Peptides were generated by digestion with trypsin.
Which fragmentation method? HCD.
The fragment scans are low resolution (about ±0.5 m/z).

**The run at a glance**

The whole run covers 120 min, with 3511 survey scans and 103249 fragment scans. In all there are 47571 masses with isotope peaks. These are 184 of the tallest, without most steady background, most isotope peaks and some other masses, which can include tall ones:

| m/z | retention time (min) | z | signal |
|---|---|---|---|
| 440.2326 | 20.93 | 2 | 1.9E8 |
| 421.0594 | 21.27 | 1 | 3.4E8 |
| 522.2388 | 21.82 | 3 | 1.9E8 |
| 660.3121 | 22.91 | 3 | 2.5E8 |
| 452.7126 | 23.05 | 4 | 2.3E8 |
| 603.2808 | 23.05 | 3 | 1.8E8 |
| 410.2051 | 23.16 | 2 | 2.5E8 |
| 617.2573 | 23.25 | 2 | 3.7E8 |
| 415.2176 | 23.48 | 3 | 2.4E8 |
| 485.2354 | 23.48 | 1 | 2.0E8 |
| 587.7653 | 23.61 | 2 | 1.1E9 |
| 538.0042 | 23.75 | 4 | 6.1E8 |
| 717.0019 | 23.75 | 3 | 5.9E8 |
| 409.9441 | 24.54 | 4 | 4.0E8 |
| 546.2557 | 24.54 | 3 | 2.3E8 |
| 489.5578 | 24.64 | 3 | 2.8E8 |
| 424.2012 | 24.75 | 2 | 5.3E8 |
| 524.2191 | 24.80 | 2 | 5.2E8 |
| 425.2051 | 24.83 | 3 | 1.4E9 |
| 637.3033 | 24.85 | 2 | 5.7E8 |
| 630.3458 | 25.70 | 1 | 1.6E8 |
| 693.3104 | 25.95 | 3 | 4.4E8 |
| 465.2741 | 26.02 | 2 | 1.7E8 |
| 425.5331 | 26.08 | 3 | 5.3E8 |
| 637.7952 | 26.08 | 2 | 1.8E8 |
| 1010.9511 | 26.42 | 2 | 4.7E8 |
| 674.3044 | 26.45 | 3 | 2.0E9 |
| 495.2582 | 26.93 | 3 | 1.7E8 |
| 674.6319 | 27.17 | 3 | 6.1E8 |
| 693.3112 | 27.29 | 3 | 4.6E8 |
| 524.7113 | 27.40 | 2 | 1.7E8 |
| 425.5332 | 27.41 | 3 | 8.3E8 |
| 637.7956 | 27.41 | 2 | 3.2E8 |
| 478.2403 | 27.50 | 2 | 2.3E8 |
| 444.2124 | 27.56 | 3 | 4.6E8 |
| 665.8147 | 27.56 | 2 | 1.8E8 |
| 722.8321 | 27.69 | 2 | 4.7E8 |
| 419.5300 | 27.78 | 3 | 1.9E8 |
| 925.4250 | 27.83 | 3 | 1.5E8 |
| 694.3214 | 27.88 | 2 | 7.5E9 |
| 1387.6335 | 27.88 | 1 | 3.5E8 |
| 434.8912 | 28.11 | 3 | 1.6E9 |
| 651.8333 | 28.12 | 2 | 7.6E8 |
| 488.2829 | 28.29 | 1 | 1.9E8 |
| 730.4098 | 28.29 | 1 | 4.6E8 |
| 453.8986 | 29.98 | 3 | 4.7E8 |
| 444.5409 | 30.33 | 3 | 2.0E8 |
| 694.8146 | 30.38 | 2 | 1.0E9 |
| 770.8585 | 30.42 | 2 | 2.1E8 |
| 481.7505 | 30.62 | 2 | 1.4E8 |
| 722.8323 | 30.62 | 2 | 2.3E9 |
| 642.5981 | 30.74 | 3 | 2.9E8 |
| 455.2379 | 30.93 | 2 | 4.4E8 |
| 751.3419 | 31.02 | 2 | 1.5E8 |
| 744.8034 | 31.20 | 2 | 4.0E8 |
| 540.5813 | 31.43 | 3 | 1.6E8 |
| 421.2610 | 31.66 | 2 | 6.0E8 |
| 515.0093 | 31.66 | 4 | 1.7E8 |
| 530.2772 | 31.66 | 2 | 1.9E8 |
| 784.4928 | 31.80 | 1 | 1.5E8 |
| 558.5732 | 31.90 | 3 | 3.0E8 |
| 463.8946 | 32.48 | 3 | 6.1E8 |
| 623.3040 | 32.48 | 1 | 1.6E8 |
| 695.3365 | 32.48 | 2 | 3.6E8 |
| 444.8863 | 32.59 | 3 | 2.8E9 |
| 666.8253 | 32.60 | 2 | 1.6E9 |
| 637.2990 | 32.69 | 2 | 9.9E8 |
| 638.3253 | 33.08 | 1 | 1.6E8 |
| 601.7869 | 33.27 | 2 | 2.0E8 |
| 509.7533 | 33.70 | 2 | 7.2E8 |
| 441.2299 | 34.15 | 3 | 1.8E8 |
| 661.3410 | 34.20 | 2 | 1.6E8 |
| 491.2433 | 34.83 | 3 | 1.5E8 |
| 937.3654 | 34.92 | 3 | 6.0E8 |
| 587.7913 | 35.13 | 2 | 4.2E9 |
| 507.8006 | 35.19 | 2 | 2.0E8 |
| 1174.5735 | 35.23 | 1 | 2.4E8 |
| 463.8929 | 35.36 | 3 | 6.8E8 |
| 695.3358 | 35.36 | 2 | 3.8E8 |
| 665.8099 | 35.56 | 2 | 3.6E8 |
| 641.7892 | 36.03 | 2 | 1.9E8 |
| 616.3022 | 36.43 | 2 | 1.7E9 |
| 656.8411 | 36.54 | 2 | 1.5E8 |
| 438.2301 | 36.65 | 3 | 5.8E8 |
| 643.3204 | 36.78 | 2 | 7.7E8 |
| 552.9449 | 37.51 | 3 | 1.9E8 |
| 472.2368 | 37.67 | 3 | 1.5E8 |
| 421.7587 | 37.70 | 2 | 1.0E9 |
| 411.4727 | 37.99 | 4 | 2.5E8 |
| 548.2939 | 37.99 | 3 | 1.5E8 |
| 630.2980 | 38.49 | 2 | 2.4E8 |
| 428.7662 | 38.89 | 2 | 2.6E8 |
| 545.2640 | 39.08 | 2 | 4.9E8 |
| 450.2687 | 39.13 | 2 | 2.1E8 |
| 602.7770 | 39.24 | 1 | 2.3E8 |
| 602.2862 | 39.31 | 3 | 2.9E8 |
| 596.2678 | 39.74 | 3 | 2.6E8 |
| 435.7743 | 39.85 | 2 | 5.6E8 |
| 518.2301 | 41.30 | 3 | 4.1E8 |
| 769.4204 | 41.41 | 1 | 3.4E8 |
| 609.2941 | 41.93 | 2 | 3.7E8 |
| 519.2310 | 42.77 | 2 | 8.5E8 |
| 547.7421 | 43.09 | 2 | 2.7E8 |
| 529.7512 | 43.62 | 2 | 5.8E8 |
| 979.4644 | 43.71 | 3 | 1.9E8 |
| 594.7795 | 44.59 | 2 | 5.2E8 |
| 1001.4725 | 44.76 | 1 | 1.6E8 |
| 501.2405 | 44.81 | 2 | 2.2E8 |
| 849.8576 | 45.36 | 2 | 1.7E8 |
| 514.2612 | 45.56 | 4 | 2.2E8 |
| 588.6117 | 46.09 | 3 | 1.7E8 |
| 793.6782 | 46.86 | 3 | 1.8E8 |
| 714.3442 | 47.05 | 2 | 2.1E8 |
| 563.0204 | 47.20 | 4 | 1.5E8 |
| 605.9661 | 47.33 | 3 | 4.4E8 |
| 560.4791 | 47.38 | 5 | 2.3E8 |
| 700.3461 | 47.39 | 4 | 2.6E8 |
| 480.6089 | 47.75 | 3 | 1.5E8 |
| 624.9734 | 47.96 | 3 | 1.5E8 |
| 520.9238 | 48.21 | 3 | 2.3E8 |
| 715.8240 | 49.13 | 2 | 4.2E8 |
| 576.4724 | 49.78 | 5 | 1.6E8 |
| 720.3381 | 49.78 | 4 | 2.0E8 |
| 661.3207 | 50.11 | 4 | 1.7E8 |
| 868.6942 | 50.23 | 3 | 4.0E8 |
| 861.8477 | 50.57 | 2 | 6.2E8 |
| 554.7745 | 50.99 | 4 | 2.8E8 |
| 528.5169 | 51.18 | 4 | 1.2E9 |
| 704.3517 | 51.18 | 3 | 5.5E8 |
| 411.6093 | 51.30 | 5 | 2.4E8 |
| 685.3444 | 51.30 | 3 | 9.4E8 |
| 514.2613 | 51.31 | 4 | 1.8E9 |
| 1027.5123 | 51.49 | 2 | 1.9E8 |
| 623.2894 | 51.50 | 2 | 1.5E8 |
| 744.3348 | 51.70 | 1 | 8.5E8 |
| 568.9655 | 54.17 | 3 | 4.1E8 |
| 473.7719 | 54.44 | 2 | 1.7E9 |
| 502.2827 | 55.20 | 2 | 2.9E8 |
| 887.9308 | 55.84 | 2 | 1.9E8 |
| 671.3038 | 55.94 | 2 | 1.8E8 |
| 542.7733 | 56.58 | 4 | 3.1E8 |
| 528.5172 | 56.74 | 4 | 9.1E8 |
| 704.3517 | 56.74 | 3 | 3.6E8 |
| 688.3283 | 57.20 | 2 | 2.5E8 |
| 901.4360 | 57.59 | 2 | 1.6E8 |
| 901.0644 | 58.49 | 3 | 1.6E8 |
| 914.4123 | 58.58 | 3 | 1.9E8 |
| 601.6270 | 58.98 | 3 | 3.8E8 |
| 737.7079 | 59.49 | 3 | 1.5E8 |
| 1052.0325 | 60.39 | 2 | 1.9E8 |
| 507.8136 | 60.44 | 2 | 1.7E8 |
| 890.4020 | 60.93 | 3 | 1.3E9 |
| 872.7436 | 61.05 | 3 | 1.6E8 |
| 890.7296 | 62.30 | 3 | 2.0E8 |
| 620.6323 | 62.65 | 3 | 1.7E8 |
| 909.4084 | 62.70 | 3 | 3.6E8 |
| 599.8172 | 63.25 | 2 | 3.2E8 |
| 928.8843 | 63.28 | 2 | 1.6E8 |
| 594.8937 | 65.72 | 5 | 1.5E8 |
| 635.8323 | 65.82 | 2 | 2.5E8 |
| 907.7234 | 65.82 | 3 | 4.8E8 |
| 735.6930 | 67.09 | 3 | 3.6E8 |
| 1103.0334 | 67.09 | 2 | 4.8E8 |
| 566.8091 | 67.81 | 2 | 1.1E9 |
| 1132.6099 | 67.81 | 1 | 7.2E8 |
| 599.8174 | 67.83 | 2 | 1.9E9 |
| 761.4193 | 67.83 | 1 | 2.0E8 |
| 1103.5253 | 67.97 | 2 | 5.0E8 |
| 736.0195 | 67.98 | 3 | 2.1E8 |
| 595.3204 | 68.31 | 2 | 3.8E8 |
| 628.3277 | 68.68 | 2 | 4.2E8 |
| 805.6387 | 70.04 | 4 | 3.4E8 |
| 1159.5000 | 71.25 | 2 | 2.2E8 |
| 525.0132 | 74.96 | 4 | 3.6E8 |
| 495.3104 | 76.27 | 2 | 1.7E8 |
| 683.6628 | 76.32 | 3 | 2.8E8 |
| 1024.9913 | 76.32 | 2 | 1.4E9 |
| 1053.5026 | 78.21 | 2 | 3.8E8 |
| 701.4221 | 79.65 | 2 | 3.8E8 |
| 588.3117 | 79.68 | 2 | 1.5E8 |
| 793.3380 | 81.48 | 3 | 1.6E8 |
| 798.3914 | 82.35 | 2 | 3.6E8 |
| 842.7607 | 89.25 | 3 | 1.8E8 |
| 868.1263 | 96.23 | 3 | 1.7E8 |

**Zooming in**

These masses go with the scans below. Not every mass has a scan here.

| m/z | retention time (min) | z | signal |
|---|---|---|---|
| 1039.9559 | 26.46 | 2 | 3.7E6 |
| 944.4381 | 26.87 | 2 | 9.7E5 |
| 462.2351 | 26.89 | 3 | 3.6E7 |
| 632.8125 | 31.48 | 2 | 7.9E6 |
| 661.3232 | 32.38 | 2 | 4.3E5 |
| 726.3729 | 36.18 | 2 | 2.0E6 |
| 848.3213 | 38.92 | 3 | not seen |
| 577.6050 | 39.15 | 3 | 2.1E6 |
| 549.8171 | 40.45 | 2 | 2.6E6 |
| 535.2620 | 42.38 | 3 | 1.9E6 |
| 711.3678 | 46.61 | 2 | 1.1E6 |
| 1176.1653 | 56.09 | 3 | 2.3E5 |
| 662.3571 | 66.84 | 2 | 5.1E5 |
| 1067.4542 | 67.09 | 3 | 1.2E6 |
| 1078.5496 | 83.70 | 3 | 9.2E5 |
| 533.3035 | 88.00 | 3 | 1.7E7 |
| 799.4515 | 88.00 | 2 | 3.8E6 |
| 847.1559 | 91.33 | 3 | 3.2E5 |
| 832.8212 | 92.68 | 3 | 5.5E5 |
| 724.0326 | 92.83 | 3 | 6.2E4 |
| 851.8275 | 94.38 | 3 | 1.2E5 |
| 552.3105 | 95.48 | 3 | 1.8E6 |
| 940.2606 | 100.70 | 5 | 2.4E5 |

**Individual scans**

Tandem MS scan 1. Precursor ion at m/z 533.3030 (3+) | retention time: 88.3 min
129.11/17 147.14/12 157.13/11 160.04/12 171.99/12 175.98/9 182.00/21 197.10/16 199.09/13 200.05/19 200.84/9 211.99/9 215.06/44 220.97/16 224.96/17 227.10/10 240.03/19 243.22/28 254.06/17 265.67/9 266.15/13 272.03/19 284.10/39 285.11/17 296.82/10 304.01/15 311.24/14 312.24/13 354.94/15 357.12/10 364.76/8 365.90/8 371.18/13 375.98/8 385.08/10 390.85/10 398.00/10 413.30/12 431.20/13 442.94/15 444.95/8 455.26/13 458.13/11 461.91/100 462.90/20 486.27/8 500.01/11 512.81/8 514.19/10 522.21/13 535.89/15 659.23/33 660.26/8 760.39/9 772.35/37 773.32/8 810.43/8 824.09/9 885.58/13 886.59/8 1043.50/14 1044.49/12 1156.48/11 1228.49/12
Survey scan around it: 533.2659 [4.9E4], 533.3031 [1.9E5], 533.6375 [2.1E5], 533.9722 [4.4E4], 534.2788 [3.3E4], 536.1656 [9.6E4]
Likeliest peptide: LEQAISALIDLFHK [confident, 99%]
Annotation:
y(1) +K	147.14
y(2) +H	284.10
y(3) +F	431.20
y(5) +DL	659.23
y(6) +I	772.35
y(7) +L	885.58
y(9) +SA	1043.50
y(9) 2+	522.21
y(10) +I	1156.48
b(3) +LEQ	371.18
b(7) 2+	357.12
b(2)-H2O	224.96
a(2)	215.06
y(5) M+1	660.26
y(6) M+1	773.32
y(7) M+1	886.59

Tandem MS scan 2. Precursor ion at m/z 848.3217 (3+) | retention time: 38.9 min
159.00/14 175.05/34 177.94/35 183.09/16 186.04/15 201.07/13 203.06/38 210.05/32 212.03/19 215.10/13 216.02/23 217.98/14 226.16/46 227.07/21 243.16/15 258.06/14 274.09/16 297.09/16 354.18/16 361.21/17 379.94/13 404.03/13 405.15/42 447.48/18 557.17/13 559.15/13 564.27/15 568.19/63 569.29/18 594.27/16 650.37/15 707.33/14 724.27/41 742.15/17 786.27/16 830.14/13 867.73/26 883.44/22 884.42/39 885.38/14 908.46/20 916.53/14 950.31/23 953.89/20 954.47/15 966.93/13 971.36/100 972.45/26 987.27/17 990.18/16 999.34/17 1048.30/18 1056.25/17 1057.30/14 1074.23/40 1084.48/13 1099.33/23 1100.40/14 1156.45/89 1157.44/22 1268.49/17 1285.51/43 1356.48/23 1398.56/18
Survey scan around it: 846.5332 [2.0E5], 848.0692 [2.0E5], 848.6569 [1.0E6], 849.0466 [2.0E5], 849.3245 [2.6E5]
Likeliest peptide: GC(+57.02)GC(+57.02)C(+57.02)M(+15.99)TC(+57.02)ALAEGQSC(+57.02)GVYTER [confident, 99%]
Annotation:
y(1) +R	175.05
y(3) +TE	405.15
y(3) 2+	203.06
y(4) +Y	568.19
y(6) +GV	724.27
y(7) +C(+57.02)	884.42
y(8) +S	971.36
y(9) +Q	1099.33
y(10) +G	1156.45
y(11) +E	1285.51
y(12) +A	1356.48
b(2) +GC(+57.02)	217.98
b(6)	742.15
b(9) +TC(+57.02)A	1074.23
b(10) 2+ +L	594.27
b(15) 2+	830.14
y(6)-NH3	707.33
y(11)-NH3	1268.49
b(9)-H2O	1056.25
y(4) M+1	569.29
y(7) M+1	885.38
y(8) M+1	972.45
b(9)-H2O M+1	1057.30
y(9) M+1	1100.40
y(10) M+1	1157.44

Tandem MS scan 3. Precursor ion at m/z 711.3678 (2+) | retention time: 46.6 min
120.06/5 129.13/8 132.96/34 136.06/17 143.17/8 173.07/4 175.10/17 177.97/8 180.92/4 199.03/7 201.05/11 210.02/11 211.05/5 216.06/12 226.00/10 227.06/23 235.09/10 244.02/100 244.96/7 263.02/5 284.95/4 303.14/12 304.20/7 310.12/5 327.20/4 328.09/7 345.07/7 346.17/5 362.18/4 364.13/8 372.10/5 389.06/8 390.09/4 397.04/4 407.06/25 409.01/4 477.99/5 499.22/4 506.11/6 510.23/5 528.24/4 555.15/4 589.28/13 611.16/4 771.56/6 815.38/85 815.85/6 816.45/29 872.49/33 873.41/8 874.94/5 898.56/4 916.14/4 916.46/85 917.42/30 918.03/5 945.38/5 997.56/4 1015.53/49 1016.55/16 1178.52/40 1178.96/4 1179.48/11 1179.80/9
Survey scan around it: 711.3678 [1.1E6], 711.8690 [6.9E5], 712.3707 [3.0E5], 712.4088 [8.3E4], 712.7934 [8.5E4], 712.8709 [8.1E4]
Likeliest peptide: DQYVTPETVTIR [confident, 99%]
Annotation:
y(1) +R	175.10
y(5)	589.28
y(7) +PE	815.38
y(8) +T	916.46
y(9) +V	1015.53
y(10) +Y	1178.52
b(2) +DQ	244.02
b(3) +Y	407.06
b(4) +V	506.11
y(3)-NH3	372.10
y(8)-H2O	898.56
y(9)-H2O	997.56
b(2)-H2O	226.00
b(2)-NH3	227.06
a(2)	216.06
immonium Y	136.06
y(8) M+1	917.42
y(9) M+1	1016.55

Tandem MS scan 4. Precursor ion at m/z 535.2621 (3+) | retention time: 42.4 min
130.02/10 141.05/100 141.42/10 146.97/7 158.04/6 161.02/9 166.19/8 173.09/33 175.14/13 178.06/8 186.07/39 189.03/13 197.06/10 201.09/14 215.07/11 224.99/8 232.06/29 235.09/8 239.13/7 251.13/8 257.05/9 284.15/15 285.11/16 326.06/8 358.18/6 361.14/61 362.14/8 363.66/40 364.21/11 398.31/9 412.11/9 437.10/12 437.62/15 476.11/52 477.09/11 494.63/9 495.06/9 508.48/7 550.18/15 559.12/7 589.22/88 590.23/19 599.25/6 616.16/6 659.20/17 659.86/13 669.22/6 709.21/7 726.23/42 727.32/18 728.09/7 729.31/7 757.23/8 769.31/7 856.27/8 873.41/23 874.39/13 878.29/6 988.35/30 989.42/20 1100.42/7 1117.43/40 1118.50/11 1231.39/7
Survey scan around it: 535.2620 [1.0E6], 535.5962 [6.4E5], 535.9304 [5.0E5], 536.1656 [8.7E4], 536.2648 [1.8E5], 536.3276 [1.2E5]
Likeliest peptide: (+57.02)-KTSLEDFHLDEGR [possible, 60%]; else K(+57.02)TSLEDFHLDEGR [unlikely, 30%]
The doubt is over which residue is modified.
Annotation (first sequence):
y(1) +R	175.14
y(2) +G	232.06
y(3) +E	361.14
y(4) +D	476.11
y(5) +L	589.22
y(6) +H	726.23
y(6) 2+	363.66
y(7) +F	873.41
y(7) 2+	437.62
y(8) +D	988.35
y(8) 2+	494.63
y(9) +E	1117.43
y(9) 2+	559.12
y(11) 2+ +SL	659.20
b(1) +(+57.02)-K	186.07
b(7)	878.29
b(8) 2+ +H	508.48
y(2)-NH3	215.07
y(7)-NH3	856.27
y(9)-NH3	1100.42
y(9)-H2O 2+	550.18
b(5)-NH3	599.25
y(3) M+1	362.14
y(4) M+1	477.09
y(5) M+1	590.23
y(6) M+1	727.32
y(7) M+1	874.39
y(8) M+1	989.42
y(9) M+1	1118.50

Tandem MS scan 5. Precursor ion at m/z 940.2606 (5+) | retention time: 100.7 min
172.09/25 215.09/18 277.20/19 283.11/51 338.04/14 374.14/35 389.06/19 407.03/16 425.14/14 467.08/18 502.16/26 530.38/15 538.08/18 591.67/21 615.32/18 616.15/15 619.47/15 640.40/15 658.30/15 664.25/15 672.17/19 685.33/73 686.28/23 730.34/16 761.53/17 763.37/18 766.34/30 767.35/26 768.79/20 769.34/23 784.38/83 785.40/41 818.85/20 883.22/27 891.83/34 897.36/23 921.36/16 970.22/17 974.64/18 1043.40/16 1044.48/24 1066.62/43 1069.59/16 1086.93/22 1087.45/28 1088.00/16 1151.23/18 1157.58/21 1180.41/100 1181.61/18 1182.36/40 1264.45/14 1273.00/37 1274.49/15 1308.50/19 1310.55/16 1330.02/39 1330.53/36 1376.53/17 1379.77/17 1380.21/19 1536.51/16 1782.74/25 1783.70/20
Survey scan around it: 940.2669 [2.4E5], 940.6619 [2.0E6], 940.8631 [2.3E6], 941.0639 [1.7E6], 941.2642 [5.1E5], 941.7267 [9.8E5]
Likeliest peptide: no peptide assigned

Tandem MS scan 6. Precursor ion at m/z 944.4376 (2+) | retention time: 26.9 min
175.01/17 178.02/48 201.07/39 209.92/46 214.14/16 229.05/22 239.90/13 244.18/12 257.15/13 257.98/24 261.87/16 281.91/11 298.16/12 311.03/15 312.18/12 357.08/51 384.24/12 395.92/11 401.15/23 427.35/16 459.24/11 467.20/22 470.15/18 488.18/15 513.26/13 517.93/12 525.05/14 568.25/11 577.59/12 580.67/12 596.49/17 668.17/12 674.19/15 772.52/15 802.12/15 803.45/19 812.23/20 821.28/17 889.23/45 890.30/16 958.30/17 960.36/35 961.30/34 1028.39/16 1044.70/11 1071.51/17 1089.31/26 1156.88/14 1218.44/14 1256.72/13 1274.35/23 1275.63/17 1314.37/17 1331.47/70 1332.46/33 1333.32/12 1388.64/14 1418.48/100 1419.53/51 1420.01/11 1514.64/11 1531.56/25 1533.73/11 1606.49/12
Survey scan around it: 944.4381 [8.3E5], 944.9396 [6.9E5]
Likeliest peptide: VEQLSGGQEASEANSPER [confident, 99%]
Annotation:
y(1) +R	175.01
y(3) +PE	401.15
y(4) +S	488.18
y(7) +EAN	802.12
y(8) +S	889.23
y(9) +A	960.36
y(10) +E	1089.31
y(12) +GQ	1274.35
y(13) +G	1331.47
y(14) +S	1418.48
y(15) +L	1531.56
b(2) +VE	229.05
b(3) +Q	357.08
b(4) +L	470.15
a(2)	201.07
y(8) M+1	890.30
y(13) M+1	1332.46
y(14) M+1	1419.53

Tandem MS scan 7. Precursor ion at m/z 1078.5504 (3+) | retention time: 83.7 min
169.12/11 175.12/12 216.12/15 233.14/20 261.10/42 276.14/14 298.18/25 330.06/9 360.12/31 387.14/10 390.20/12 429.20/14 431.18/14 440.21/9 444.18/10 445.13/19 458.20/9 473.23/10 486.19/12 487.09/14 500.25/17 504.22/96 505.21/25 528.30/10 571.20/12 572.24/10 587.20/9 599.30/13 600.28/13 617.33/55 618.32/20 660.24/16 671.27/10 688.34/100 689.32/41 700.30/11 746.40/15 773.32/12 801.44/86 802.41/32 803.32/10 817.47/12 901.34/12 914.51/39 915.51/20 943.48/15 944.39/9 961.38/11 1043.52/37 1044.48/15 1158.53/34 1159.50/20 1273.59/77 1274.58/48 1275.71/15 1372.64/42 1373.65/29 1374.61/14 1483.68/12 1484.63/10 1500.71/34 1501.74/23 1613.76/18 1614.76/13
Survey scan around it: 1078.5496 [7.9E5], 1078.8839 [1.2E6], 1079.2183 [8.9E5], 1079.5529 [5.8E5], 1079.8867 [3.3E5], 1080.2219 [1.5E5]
Likeliest peptide: IFVASVEAGSPAEFSQLQVDDEIIAINNTR [confident, 99%]
Annotation:
y(1) +R	175.12
y(2) +T	276.14
y(3) +N	390.20
y(4) +N	504.22
y(6) +AI	688.34
y(7) +I	801.44
y(8) +I	914.51
y(9) +E	1043.52
y(10) +D	1158.53
y(11) +D	1273.59
y(12) +V	1372.64
y(13) +Q	1500.71
y(14) +L	1613.76
b(2) +IF	261.10
b(3) +V	360.12
b(4) +A	431.18
b(4) 2+	216.12
b(7) +SVE	746.40
b(8) +A	817.47
b(10) +GS	961.38
y(4)-H2O	486.19
y(4)-NH3	487.09
y(5)-NH3	600.28
y(6)-NH3	671.27
y(13)-NH3	1483.68
b(5)-H2O	500.25
b(10)-H2O	943.48
a(2)	233.14
b(6)-H2O or y(5)-H2O	599.30
y(5) or b(6)	617.33
y(4) M+1	505.21
y(6) M+1	689.32
y(7) M+1	802.41
y(8) M+1	915.51
b(10)-H2O M+1	944.39
y(9) M+1	1044.48
y(10) M+1	1159.50
y(11) M+1	1274.58
y(12) M+1	1373.65
y(13)-NH3 M+1	1484.63
y(13) M+1	1501.74
y(14) M+1	1614.76

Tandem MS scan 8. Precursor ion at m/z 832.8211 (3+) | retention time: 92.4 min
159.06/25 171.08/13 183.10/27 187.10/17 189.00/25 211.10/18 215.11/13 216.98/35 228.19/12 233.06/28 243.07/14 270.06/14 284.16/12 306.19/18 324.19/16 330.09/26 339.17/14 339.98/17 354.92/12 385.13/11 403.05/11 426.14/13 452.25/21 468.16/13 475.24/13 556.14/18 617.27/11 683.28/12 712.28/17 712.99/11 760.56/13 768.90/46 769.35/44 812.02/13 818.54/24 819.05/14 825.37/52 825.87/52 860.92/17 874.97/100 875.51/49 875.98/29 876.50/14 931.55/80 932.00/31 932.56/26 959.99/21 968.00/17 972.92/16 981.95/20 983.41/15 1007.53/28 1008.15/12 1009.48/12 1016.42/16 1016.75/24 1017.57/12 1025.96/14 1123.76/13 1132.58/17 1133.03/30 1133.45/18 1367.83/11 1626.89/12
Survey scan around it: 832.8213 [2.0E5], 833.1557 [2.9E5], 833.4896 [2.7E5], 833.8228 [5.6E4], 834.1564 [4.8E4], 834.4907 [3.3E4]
Likeliest peptide: LPLQSVKMLVVRGDIVLTSVDTL [confident, 99%]
Annotation:
y(2) +TL	233.06
b(2) +LP	211.10
b(3) +L	324.19
b(4) +Q	452.25
b(12) 2+	683.28
b(14) 2+ +GD	768.90
b(15) 2+ +I	825.87
b(16) 2+ +V	874.97
b(17) 2+ +L	931.55
b(18) 2+ +T	981.95
b(19) 2+ +S	1025.96
b(21) 2+ +VD	1133.03
y(2)-H2O	215.11
y(3)-H2O	330.09
y(6)-H2O	617.27
b(3)-H2O	306.19
b(19)-H2O 2+	1016.75
b(21)-H2O 2+	1123.76
a(2)	183.10

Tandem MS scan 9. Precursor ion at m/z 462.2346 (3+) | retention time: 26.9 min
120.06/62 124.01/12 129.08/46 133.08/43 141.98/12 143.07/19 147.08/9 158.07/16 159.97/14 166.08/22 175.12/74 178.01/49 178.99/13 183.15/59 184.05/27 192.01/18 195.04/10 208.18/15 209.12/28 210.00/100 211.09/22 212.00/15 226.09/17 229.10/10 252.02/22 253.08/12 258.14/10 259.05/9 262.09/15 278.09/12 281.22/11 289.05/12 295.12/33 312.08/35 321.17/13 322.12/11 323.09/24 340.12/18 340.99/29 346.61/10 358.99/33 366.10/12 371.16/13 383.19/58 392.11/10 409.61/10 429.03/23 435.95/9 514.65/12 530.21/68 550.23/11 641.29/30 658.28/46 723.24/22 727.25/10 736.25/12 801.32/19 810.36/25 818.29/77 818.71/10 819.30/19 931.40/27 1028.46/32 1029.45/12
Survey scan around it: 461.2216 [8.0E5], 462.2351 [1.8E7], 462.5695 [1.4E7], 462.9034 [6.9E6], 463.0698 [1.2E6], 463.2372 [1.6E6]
Likeliest peptide: NNKPIC(+57.02)QFAHR [confident, 99%]
Annotation:
y(1) +R	175.12
y(2) +H	312.08
y(3) +A	383.19
y(3) 2+	192.01
y(4) +F	530.21
y(5) +Q	658.28
y(6) +C(+57.02)	818.29
y(6) 2+	409.61
y(7) +I	931.40
y(8) +P	1028.46
y(8) 2+	514.65
b(2) +NN	229.10
b(6)	727.25
y(1)-NH3	158.07
y(2)-NH3	295.12
y(3)-NH3	366.10
y(5)-NH3	641.29
y(6)-NH3	801.32
b(3)-NH3	340.12
immonium F	120.06
y(8) M+1	1029.45

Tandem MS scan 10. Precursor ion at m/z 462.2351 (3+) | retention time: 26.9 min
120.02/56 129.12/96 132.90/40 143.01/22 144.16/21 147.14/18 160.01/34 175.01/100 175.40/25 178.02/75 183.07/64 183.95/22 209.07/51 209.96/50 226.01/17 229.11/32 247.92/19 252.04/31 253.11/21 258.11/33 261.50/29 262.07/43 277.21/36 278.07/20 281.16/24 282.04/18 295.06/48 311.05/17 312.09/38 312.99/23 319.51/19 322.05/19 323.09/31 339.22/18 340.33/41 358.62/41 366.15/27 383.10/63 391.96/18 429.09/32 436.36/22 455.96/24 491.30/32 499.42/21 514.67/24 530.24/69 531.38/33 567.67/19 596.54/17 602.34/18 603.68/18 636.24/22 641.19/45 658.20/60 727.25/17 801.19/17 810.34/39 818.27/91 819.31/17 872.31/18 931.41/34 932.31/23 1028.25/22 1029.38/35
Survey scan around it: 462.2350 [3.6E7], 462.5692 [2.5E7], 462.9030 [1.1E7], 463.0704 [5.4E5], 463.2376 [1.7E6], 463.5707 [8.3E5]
Same precursor as scan 9 and at about the same time. The peaks in common include that scan's y(1), y(2), y(3), y(4), y(5), y(6), y(7) and y(8) 2+.
Likeliest peptide: NNKPIC(+57.02)QFAHR [confident, 99%]
Annotation:
y(1) +R	175.01
y(2) +H	312.09
y(3) +A	383.10
y(4) +F	530.24
y(5) +Q	658.20
y(6) +C(+57.02)	818.27
y(7) +I	931.41
y(8) 2+ +P	514.67
y(10) 2+ +NK	636.24
b(2) +NN	229.11
b(6)	727.25
y(3)-NH3	366.15
immonium F	120.02
y(6) M+1	819.31
y(7) M+1	932.31

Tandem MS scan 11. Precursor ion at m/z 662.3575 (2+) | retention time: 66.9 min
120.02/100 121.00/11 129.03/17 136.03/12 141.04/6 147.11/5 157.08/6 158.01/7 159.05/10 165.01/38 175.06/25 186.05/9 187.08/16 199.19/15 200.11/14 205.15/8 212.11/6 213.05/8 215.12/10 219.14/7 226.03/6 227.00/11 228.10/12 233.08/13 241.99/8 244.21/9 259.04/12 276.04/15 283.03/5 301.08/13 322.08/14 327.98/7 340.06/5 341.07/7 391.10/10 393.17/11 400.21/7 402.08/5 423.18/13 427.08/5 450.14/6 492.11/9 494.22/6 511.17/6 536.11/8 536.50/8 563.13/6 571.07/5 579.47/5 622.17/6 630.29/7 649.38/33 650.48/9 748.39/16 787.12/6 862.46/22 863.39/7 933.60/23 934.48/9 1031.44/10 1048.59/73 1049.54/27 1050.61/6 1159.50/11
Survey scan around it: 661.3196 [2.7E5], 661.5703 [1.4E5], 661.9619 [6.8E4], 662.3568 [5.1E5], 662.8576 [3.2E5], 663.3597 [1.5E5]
Likeliest peptide: FQDANVLLTFR [confident, 99%]
Annotation:
y(1) +R	175.06
y(2) +F	322.08
y(3) +T	423.18
y(5) +LL	649.38
y(6) +V	748.39
y(7) +N	862.46
y(8) +A	933.60
y(9) +D	1048.59
b(2) +FQ	276.04
b(3) +D	391.10
y(1)-H2O	157.08
y(1)-NH3	158.01
y(9)-NH3	1031.44
y(10)-NH3	1159.50
b(2)-NH3	259.04
y(5) M+1	650.48
y(7) M+1	863.39
y(8) M+1	934.48
y(9) M+1	1049.54

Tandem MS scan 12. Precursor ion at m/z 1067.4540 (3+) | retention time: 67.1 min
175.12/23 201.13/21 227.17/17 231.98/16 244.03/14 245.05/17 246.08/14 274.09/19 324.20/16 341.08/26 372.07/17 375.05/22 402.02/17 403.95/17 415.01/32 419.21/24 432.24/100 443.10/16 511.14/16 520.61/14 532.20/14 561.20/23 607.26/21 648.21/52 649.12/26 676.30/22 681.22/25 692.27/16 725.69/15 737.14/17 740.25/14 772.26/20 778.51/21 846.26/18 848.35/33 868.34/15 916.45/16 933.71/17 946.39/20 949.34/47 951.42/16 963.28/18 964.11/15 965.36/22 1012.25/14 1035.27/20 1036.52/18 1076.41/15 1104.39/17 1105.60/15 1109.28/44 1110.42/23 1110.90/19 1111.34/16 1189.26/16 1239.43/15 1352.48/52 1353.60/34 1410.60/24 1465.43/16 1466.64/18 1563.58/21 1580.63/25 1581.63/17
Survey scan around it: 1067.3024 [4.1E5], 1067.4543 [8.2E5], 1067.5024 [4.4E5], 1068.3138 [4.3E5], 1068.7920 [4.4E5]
Likeliest peptide: C(+57.02)LEGFLQDPEGNC(+57.02)VDINEC(+57.02)TSLSEPC(+57.02)R selected as M+1 [confident, 98%]
Annotation:
y(1) +R	175.12
y(3) +PC(+57.02)	432.24
y(4) +E	561.20
y(5) +S	648.21
y(8) +TSL	949.34
y(9) +C(+57.02)	1109.28
y(11) +NE	1352.48
y(13) +DI	1580.63
b(2) +C(+57.02)L	274.09
b(5) +EGF	607.26
b(8) +LQD	963.28
b(15) 2+	868.34
y(13)-NH3	1563.58
b(8)-NH3	946.39
a(3)	375.05
a(6)	692.27
y(7) or b(7)	848.35
y(5) M+1	649.12
y(9) M+1	1110.42
y(11) M+1	1353.60
y(13) M+1	1581.63

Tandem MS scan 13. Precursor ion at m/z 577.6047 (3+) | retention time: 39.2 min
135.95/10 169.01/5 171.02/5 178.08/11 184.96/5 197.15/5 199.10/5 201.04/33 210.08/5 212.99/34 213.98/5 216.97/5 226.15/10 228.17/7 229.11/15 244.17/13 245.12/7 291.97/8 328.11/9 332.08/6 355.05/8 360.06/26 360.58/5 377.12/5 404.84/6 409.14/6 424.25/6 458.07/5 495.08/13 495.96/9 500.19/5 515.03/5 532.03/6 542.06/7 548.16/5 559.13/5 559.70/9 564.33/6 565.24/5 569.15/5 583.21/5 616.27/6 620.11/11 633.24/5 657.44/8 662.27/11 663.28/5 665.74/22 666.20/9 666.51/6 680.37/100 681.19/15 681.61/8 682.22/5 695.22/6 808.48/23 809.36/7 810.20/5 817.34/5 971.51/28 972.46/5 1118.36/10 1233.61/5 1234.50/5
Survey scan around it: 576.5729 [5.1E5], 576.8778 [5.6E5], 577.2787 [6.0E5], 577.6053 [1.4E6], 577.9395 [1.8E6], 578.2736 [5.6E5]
Likeliest peptide: VEGDPDFYKPGTSYR [confident, 98%]
Annotation:
y(3) 2+ +SYR	212.99
y(5) +GT	583.21
y(6) +P	680.37
y(7) +K	808.48
y(7) 2+	404.84
y(8) +Y	971.51
y(9) 2+ +F	559.70
y(10) +D	1233.61
y(11) 2+ +P	665.74
b(2) +VE	229.11
y(6)-H2O	662.27
a(2) or b(4) 2+	201.04
immonium Y	135.95
y(6)-H2O M+1	663.28
y(6) M+1	681.19
y(7) M+1	809.36
y(8) M+1	972.46

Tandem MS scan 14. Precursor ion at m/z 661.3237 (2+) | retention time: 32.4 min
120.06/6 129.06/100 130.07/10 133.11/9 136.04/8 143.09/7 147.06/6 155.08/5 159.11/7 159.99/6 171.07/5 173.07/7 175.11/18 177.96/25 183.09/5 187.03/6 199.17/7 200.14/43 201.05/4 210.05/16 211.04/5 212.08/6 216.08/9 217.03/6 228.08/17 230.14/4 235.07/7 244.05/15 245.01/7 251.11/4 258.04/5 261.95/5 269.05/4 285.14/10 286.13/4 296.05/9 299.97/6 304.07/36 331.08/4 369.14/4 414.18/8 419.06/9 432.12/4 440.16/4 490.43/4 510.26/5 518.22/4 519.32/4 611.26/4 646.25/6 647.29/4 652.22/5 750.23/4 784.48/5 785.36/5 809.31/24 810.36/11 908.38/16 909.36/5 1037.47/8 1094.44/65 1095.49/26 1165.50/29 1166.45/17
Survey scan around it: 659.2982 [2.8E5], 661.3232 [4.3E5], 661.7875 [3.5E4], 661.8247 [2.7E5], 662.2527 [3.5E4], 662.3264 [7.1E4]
Likeliest peptide: (+57.02)-VAGEVYQVDER [likely, 75%]
Annotation:
y(1) +R	175.11
y(2) +E	304.07
y(3) +D	419.06
y(4) +V	518.22
y(5) +Q	646.25
y(6) +Y	809.31
y(7) +V	908.38
y(8) +E	1037.47
y(8) 2+	519.32
y(9) +G	1094.44
y(10) +A	1165.50
b(2) +(+57.02)-VA	228.08
b(3) +G	285.14
b(4) +E	414.18
b(2)-H2O	210.05
a(1)	129.06
a(2)	200.14
precursor-H2O 2+	652.22
immonium Y	136.04
y(6) M+1	810.36
y(7) M+1	909.36
y(9) M+1	1095.49
y(10) M+1	1166.45

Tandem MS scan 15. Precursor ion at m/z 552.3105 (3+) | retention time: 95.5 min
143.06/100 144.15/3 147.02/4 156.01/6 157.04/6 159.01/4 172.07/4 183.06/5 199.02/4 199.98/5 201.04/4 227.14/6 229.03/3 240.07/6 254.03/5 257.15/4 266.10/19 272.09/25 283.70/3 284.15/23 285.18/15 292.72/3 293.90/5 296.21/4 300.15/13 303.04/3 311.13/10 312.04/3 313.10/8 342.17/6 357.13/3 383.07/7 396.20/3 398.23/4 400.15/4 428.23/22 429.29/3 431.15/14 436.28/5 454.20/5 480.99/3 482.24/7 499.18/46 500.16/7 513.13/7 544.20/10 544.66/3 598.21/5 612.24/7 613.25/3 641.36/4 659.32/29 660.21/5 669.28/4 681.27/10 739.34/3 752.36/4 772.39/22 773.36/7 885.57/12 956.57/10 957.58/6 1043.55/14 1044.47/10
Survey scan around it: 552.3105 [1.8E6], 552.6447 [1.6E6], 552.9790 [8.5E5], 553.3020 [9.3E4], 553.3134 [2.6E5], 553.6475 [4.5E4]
Compared with scan 1, the neutral mass is about 57.02 Da heavier. Recurring here: scan 1's y(1), y(2), y(3), y(5), y(6), y(7) and y(9). Shifted by that mass: scan 1's b(3) to 428.23.
Likeliest peptide: (+57.02)-LEQAISALIDLFHK [likely, 75%]
Annotation:
y(1) +K	147.02
y(2) +H	284.15
y(3) +F	431.15
y(4) +L	544.20
y(5) +D	659.32
y(6) +I	772.39
y(7) +L	885.57
y(8) +A	956.57
y(9) +S	1043.55
b(2) +(+57.02)-LE	300.15
b(3) +Q	428.23
b(4) +A	499.18
b(5) +I	612.24
y(2)-H2O	266.10
y(5)-H2O	641.36
b(4)-NH3	482.24
b(6)-H2O	681.27
b(7)-H2O	752.36
a(1)	143.06
a(2)	272.09
a(3)	400.15
b(3) M+1	429.29
b(4) M+1	500.16
b(5) M+1	613.25
y(5) M+1	660.21
y(6) M+1	773.36
y(8) M+1	957.58
y(9) M+1	1044.47

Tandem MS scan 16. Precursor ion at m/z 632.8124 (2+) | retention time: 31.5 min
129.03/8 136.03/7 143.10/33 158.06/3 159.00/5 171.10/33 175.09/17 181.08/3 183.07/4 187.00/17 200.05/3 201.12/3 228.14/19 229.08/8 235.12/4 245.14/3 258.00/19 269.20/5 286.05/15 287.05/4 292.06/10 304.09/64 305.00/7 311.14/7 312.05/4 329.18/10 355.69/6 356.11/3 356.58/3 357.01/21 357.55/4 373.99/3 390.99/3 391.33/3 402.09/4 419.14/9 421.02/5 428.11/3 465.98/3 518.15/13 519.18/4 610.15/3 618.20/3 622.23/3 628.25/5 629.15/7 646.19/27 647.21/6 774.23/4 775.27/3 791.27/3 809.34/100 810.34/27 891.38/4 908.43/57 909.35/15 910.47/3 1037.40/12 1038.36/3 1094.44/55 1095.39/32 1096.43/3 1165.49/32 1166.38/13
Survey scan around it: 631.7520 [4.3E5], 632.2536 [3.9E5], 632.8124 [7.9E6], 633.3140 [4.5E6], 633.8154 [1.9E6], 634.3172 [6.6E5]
Likeliest peptide: VAGEVYQVDER [confident, 99%]
Annotation:
y(1) +R	175.09
y(2) +E	304.09
y(3) +D	419.14
y(4) +V	518.15
y(5) +Q	646.19
y(6) +Y	809.34
y(7) +V	908.43
y(8) +E	1037.40
y(9) +G	1094.44
y(10) +A	1165.49
b(2) +VA	171.10
b(3) +G	228.14
b(4) +E	357.01
y(1)-NH3	158.06
y(2)-H2O	286.05
y(3)-NH3	402.09
y(5)-H2O	628.25
y(5)-NH3	629.15
y(6)-H2O	791.27
y(7)-NH3	891.38
a(2)	143.10
a(3)	200.05
a(4)	329.18
immonium Y	136.03
y(5) M+1	647.21
y(6) M+1	810.34
y(7) M+1	909.35
y(8) M+1	1038.36
y(9) M+1	1095.39
y(10) M+1	1166.38

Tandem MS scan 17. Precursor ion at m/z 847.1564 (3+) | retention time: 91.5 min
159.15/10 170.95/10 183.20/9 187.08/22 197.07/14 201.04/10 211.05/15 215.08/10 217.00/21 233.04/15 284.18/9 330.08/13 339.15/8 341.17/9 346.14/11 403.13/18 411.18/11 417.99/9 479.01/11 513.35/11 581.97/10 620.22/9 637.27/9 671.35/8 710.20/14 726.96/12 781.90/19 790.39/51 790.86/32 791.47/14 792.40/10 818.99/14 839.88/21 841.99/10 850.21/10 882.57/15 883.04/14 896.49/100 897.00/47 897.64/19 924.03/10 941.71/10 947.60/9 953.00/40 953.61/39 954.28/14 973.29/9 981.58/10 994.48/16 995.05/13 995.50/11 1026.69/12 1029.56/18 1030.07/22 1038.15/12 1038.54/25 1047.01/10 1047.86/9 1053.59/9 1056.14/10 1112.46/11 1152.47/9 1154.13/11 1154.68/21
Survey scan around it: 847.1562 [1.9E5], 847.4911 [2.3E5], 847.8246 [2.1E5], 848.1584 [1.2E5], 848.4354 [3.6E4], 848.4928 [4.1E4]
Likeliest peptide: no reliable match

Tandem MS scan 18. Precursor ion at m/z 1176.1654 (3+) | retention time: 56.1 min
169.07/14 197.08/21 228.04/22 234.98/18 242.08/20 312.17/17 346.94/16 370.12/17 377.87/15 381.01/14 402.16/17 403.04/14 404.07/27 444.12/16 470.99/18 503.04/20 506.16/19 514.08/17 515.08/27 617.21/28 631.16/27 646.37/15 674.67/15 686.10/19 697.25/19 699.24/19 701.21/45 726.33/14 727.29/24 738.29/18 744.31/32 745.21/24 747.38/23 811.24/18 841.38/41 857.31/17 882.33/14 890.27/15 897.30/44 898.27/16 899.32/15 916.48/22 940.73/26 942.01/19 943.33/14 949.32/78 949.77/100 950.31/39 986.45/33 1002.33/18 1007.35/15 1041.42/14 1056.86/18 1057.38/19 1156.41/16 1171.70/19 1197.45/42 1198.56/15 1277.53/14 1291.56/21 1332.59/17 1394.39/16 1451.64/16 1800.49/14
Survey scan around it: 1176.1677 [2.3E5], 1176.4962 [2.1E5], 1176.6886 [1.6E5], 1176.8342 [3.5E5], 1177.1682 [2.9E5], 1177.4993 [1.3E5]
Likeliest peptide: IQC(+57.02)QDVLEC(+57.02)ADPVTPPGEC(+57.02)C(+57.02)PVC(+57.02)PHTTGGGNT [probable, 90%]
Annotation:
y(6)	506.16
y(9) +PHT	841.38
y(12) +PVC(+57.02)	1197.45
y(18) 2+	949.77
b(2) +IQ	242.08
b(3) +C(+57.02)	402.16
b(7)	857.31
b(8) +E	986.45
b(11) +C(+57.02)AD	1332.59
b(20)-H2O 2+	1156.41
b(25)-H2O 2+	1451.64
a(5)	617.21
b(6)-H2O or y(8)-H2O	726.33
b(6)-NH3 or y(8)-NH3	727.29
y(8) or b(6)	744.31
y(12) M+1	1198.56

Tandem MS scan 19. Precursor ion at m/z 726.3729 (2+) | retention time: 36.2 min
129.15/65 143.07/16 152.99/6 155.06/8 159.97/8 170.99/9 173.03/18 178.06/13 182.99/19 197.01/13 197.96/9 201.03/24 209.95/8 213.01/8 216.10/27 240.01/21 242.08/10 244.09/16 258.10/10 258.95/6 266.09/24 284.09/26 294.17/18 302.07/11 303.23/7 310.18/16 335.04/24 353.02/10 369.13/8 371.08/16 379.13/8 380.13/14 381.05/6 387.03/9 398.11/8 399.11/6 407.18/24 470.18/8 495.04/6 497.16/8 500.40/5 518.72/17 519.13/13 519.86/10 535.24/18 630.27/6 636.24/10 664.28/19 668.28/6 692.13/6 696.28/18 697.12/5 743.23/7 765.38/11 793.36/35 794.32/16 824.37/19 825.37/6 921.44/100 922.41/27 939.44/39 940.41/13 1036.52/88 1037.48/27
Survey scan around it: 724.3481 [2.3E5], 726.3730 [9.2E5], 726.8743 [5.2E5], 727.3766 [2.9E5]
Likeliest peptide: EATNPPVIQEEKP [confident, 99%]
Annotation:
y(2) +KP	244.09
y(5) +QEE	630.27
y(6) +I	743.23
y(8) +PV	939.44
y(8) 2+	470.18
y(9) +P	1036.52
y(9) 2+	518.72
b(2) +EA	201.03
b(3) +T	302.07
y(7)-H2O	824.37
b(2)-H2O	182.99
b(3)-H2O	284.09
b(4)-H2O	398.11
b(5)-H2O	495.04
b(7)-NH3	692.13
a(2)	173.03
y(8) M+1	940.41
y(9) M+1	1037.48

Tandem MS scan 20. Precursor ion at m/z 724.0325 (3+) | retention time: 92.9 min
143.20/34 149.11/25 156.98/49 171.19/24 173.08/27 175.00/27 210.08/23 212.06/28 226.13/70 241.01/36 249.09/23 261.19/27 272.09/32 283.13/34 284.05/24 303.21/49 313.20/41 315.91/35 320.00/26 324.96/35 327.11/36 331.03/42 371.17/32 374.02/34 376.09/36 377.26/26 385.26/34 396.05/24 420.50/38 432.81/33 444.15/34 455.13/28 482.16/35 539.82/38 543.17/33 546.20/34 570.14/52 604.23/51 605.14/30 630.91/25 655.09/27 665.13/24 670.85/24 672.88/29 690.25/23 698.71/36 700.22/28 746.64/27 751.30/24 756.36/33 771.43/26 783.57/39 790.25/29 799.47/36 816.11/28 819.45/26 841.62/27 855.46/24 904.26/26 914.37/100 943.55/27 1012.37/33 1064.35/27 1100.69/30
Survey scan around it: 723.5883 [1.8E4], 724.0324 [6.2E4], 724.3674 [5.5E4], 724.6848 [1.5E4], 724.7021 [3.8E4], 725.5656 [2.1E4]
Likeliest peptide: AVTIWELINSEYFTAEQR [confident, 99%]
Annotation:
y(1) +R	175.00
y(2) +Q	303.21
y(5) +TAE	604.23
y(6) +F	751.30
y(7) +Y	914.37
b(2) +AV	171.19
b(3) +T	272.09
b(4) +I	385.26
b(6) +WE	700.22
a(2)	143.20

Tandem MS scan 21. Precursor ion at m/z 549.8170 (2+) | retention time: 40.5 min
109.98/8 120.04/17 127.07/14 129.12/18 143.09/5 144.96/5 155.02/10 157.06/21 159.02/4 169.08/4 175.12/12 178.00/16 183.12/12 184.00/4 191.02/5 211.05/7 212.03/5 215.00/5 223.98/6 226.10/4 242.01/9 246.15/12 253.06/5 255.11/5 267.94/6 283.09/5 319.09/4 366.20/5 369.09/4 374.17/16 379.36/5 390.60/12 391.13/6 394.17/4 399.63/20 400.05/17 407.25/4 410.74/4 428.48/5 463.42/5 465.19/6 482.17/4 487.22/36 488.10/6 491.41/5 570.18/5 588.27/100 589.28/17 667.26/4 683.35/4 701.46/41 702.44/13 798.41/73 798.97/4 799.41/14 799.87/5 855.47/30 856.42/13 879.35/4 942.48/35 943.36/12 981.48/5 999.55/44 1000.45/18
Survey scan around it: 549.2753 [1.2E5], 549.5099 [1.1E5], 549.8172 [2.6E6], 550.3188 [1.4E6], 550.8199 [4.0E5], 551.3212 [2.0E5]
Likeliest peptide: VGSGPLTLQAR [confident, 99%]
Annotation:
y(1) +R	175.12
y(2) +A	246.15
y(3) +Q	374.17
y(4) +L	487.22
y(5) +T	588.27
y(6) +L	701.46
y(7) +P	798.41
y(7) 2+	399.63
y(8) +G	855.47
y(9) +S	942.48
y(10) +G	999.55
b(2) +VG	157.06
y(6)-H2O	683.35
y(10)-H2O	981.48
b(3)-H2O	226.10
b(4)-H2O	283.09
a(2)	129.12
y(4) M+1	488.10
y(5) M+1	589.28
y(6) M+1	702.44
y(8) M+1	856.42
y(9) M+1	943.36
y(10) M+1	1000.45

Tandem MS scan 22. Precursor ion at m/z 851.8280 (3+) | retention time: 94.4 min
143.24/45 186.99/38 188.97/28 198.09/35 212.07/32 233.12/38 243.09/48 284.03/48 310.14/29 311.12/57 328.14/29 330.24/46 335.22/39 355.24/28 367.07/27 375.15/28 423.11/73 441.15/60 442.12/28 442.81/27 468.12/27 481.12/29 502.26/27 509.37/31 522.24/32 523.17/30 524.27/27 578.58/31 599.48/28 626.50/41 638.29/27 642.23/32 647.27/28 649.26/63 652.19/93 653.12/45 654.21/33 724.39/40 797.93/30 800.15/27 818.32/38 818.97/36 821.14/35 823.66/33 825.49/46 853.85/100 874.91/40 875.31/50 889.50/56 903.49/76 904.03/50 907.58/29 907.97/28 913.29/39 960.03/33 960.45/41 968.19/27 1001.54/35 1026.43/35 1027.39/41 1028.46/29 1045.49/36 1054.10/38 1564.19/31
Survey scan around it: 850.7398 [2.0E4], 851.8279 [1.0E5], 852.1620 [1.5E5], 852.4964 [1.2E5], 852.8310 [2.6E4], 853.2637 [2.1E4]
Likeliest peptide: (+57.02)-LPLQSVKMLVVRGDIVLTSVDTL [unlikely, 30%]
Annotation:
y(2) +TL	233.12
b(4)	509.37
b(7) +SVK	823.66
b(14) 2+	797.93
b(15) 2+ +I	853.85
b(16) 2+ +V	903.49
b(17) 2+ +L	960.03
b(19) 2+ +TS	1054.10
a(1)	143.24

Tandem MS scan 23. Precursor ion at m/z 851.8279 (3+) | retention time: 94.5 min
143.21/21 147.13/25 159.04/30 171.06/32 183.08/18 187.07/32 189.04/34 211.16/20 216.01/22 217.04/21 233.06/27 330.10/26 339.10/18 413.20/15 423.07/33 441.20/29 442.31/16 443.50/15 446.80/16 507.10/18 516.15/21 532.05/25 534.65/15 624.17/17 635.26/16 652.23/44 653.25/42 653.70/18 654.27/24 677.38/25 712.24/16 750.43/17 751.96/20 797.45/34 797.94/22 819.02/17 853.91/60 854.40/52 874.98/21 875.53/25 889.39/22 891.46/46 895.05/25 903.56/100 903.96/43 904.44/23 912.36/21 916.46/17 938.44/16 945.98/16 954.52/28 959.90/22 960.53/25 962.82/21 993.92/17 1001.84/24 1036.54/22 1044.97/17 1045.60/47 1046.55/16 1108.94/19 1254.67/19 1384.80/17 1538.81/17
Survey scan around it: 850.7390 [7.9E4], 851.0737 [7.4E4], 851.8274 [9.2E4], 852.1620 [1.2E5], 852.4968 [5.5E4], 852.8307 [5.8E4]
Likeliest peptide: (+57.02)-LPLQSVKMLVVRGDIVLTSVDTL [unlikely, 15%]; else LPLQSVKM(+57.02)LVVRGDIVLTSVDTL [unlikely, 10%]
The doubt is over which residue is modified.
Annotation (first sequence):
y(2) +TL	233.06
y(6)	635.26
y(9) +IVL	960.53
y(18) 3+	653.70
b(1) +(+57.02)-L	171.06
b(8)	954.52
b(14) 2+	797.45
b(14) 3+	532.05
b(15) 2+ +I	853.91
b(16) 2+ +V	903.56
b(17) 2+ +L	959.90
y(3)-H2O	330.10
y(5)-H2O	516.15
b(6)-H2O	677.38
b(18)-H2O 2+	1001.84
a(1)	143.21
b(19)-H2O 2+ or b(19)-NH3 2+	1045.60

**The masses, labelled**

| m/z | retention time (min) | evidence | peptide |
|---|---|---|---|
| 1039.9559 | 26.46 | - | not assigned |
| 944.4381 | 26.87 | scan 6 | VEQLSGGQEASEANSPER |
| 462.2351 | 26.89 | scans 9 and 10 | NNKPIC(+57.02)QFAHR |
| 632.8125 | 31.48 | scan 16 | VAGEVYQVDER |
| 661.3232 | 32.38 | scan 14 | (+57.02)-VAGEVYQVDER (uncertain) |
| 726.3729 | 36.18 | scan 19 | EATNPPVIQEEKP |
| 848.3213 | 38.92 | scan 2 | GC(+57.02)GC(+57.02)C(+57.02)M(+15.99)TC(+57.02)ALAEGQSC(+57.02)GVYTER |
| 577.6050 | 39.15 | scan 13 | VEGDPDFYKPGTSYR |
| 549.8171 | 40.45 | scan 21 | VGSGPLTLQAR |
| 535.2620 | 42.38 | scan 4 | (+57.02)-KTSLEDFHLDEGR (site uncertain) |
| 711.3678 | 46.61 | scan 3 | DQYVTPETVTIR |
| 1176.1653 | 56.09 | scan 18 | IQC(+57.02)QDVLEC(+57.02)ADPVTPPGEC(+57.02)C(+57.02)PVC(+57.02)PHTTGGGNT |
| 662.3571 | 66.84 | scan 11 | FQDANVLLTFR |
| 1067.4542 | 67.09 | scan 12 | C(+57.02)LEGFLQDPEGNC(+57.02)VDINEC(+57.02)TSLSEPC(+57.02)R selected as M+1 |
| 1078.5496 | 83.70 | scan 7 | IFVASVEAGSPAEFSQLQVDDEIIAINNTR |
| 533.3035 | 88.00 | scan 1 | LEQAISALIDLFHK |
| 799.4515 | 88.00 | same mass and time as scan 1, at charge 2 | LEQAISALIDLFHK |
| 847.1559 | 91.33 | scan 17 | not assigned |
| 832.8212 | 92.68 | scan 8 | LPLQSVKMLVVRGDIVLTSVDTL |
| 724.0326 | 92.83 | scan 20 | AVTIWELINSEYFTAEQR |
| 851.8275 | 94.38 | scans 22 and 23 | (+57.02)-LPLQSVKMLVVRGDIVLTSVDTL (only a guess) |
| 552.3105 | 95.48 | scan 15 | (+57.02)-LEQAISALIDLFHK (uncertain) |
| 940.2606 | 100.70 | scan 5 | not assigned |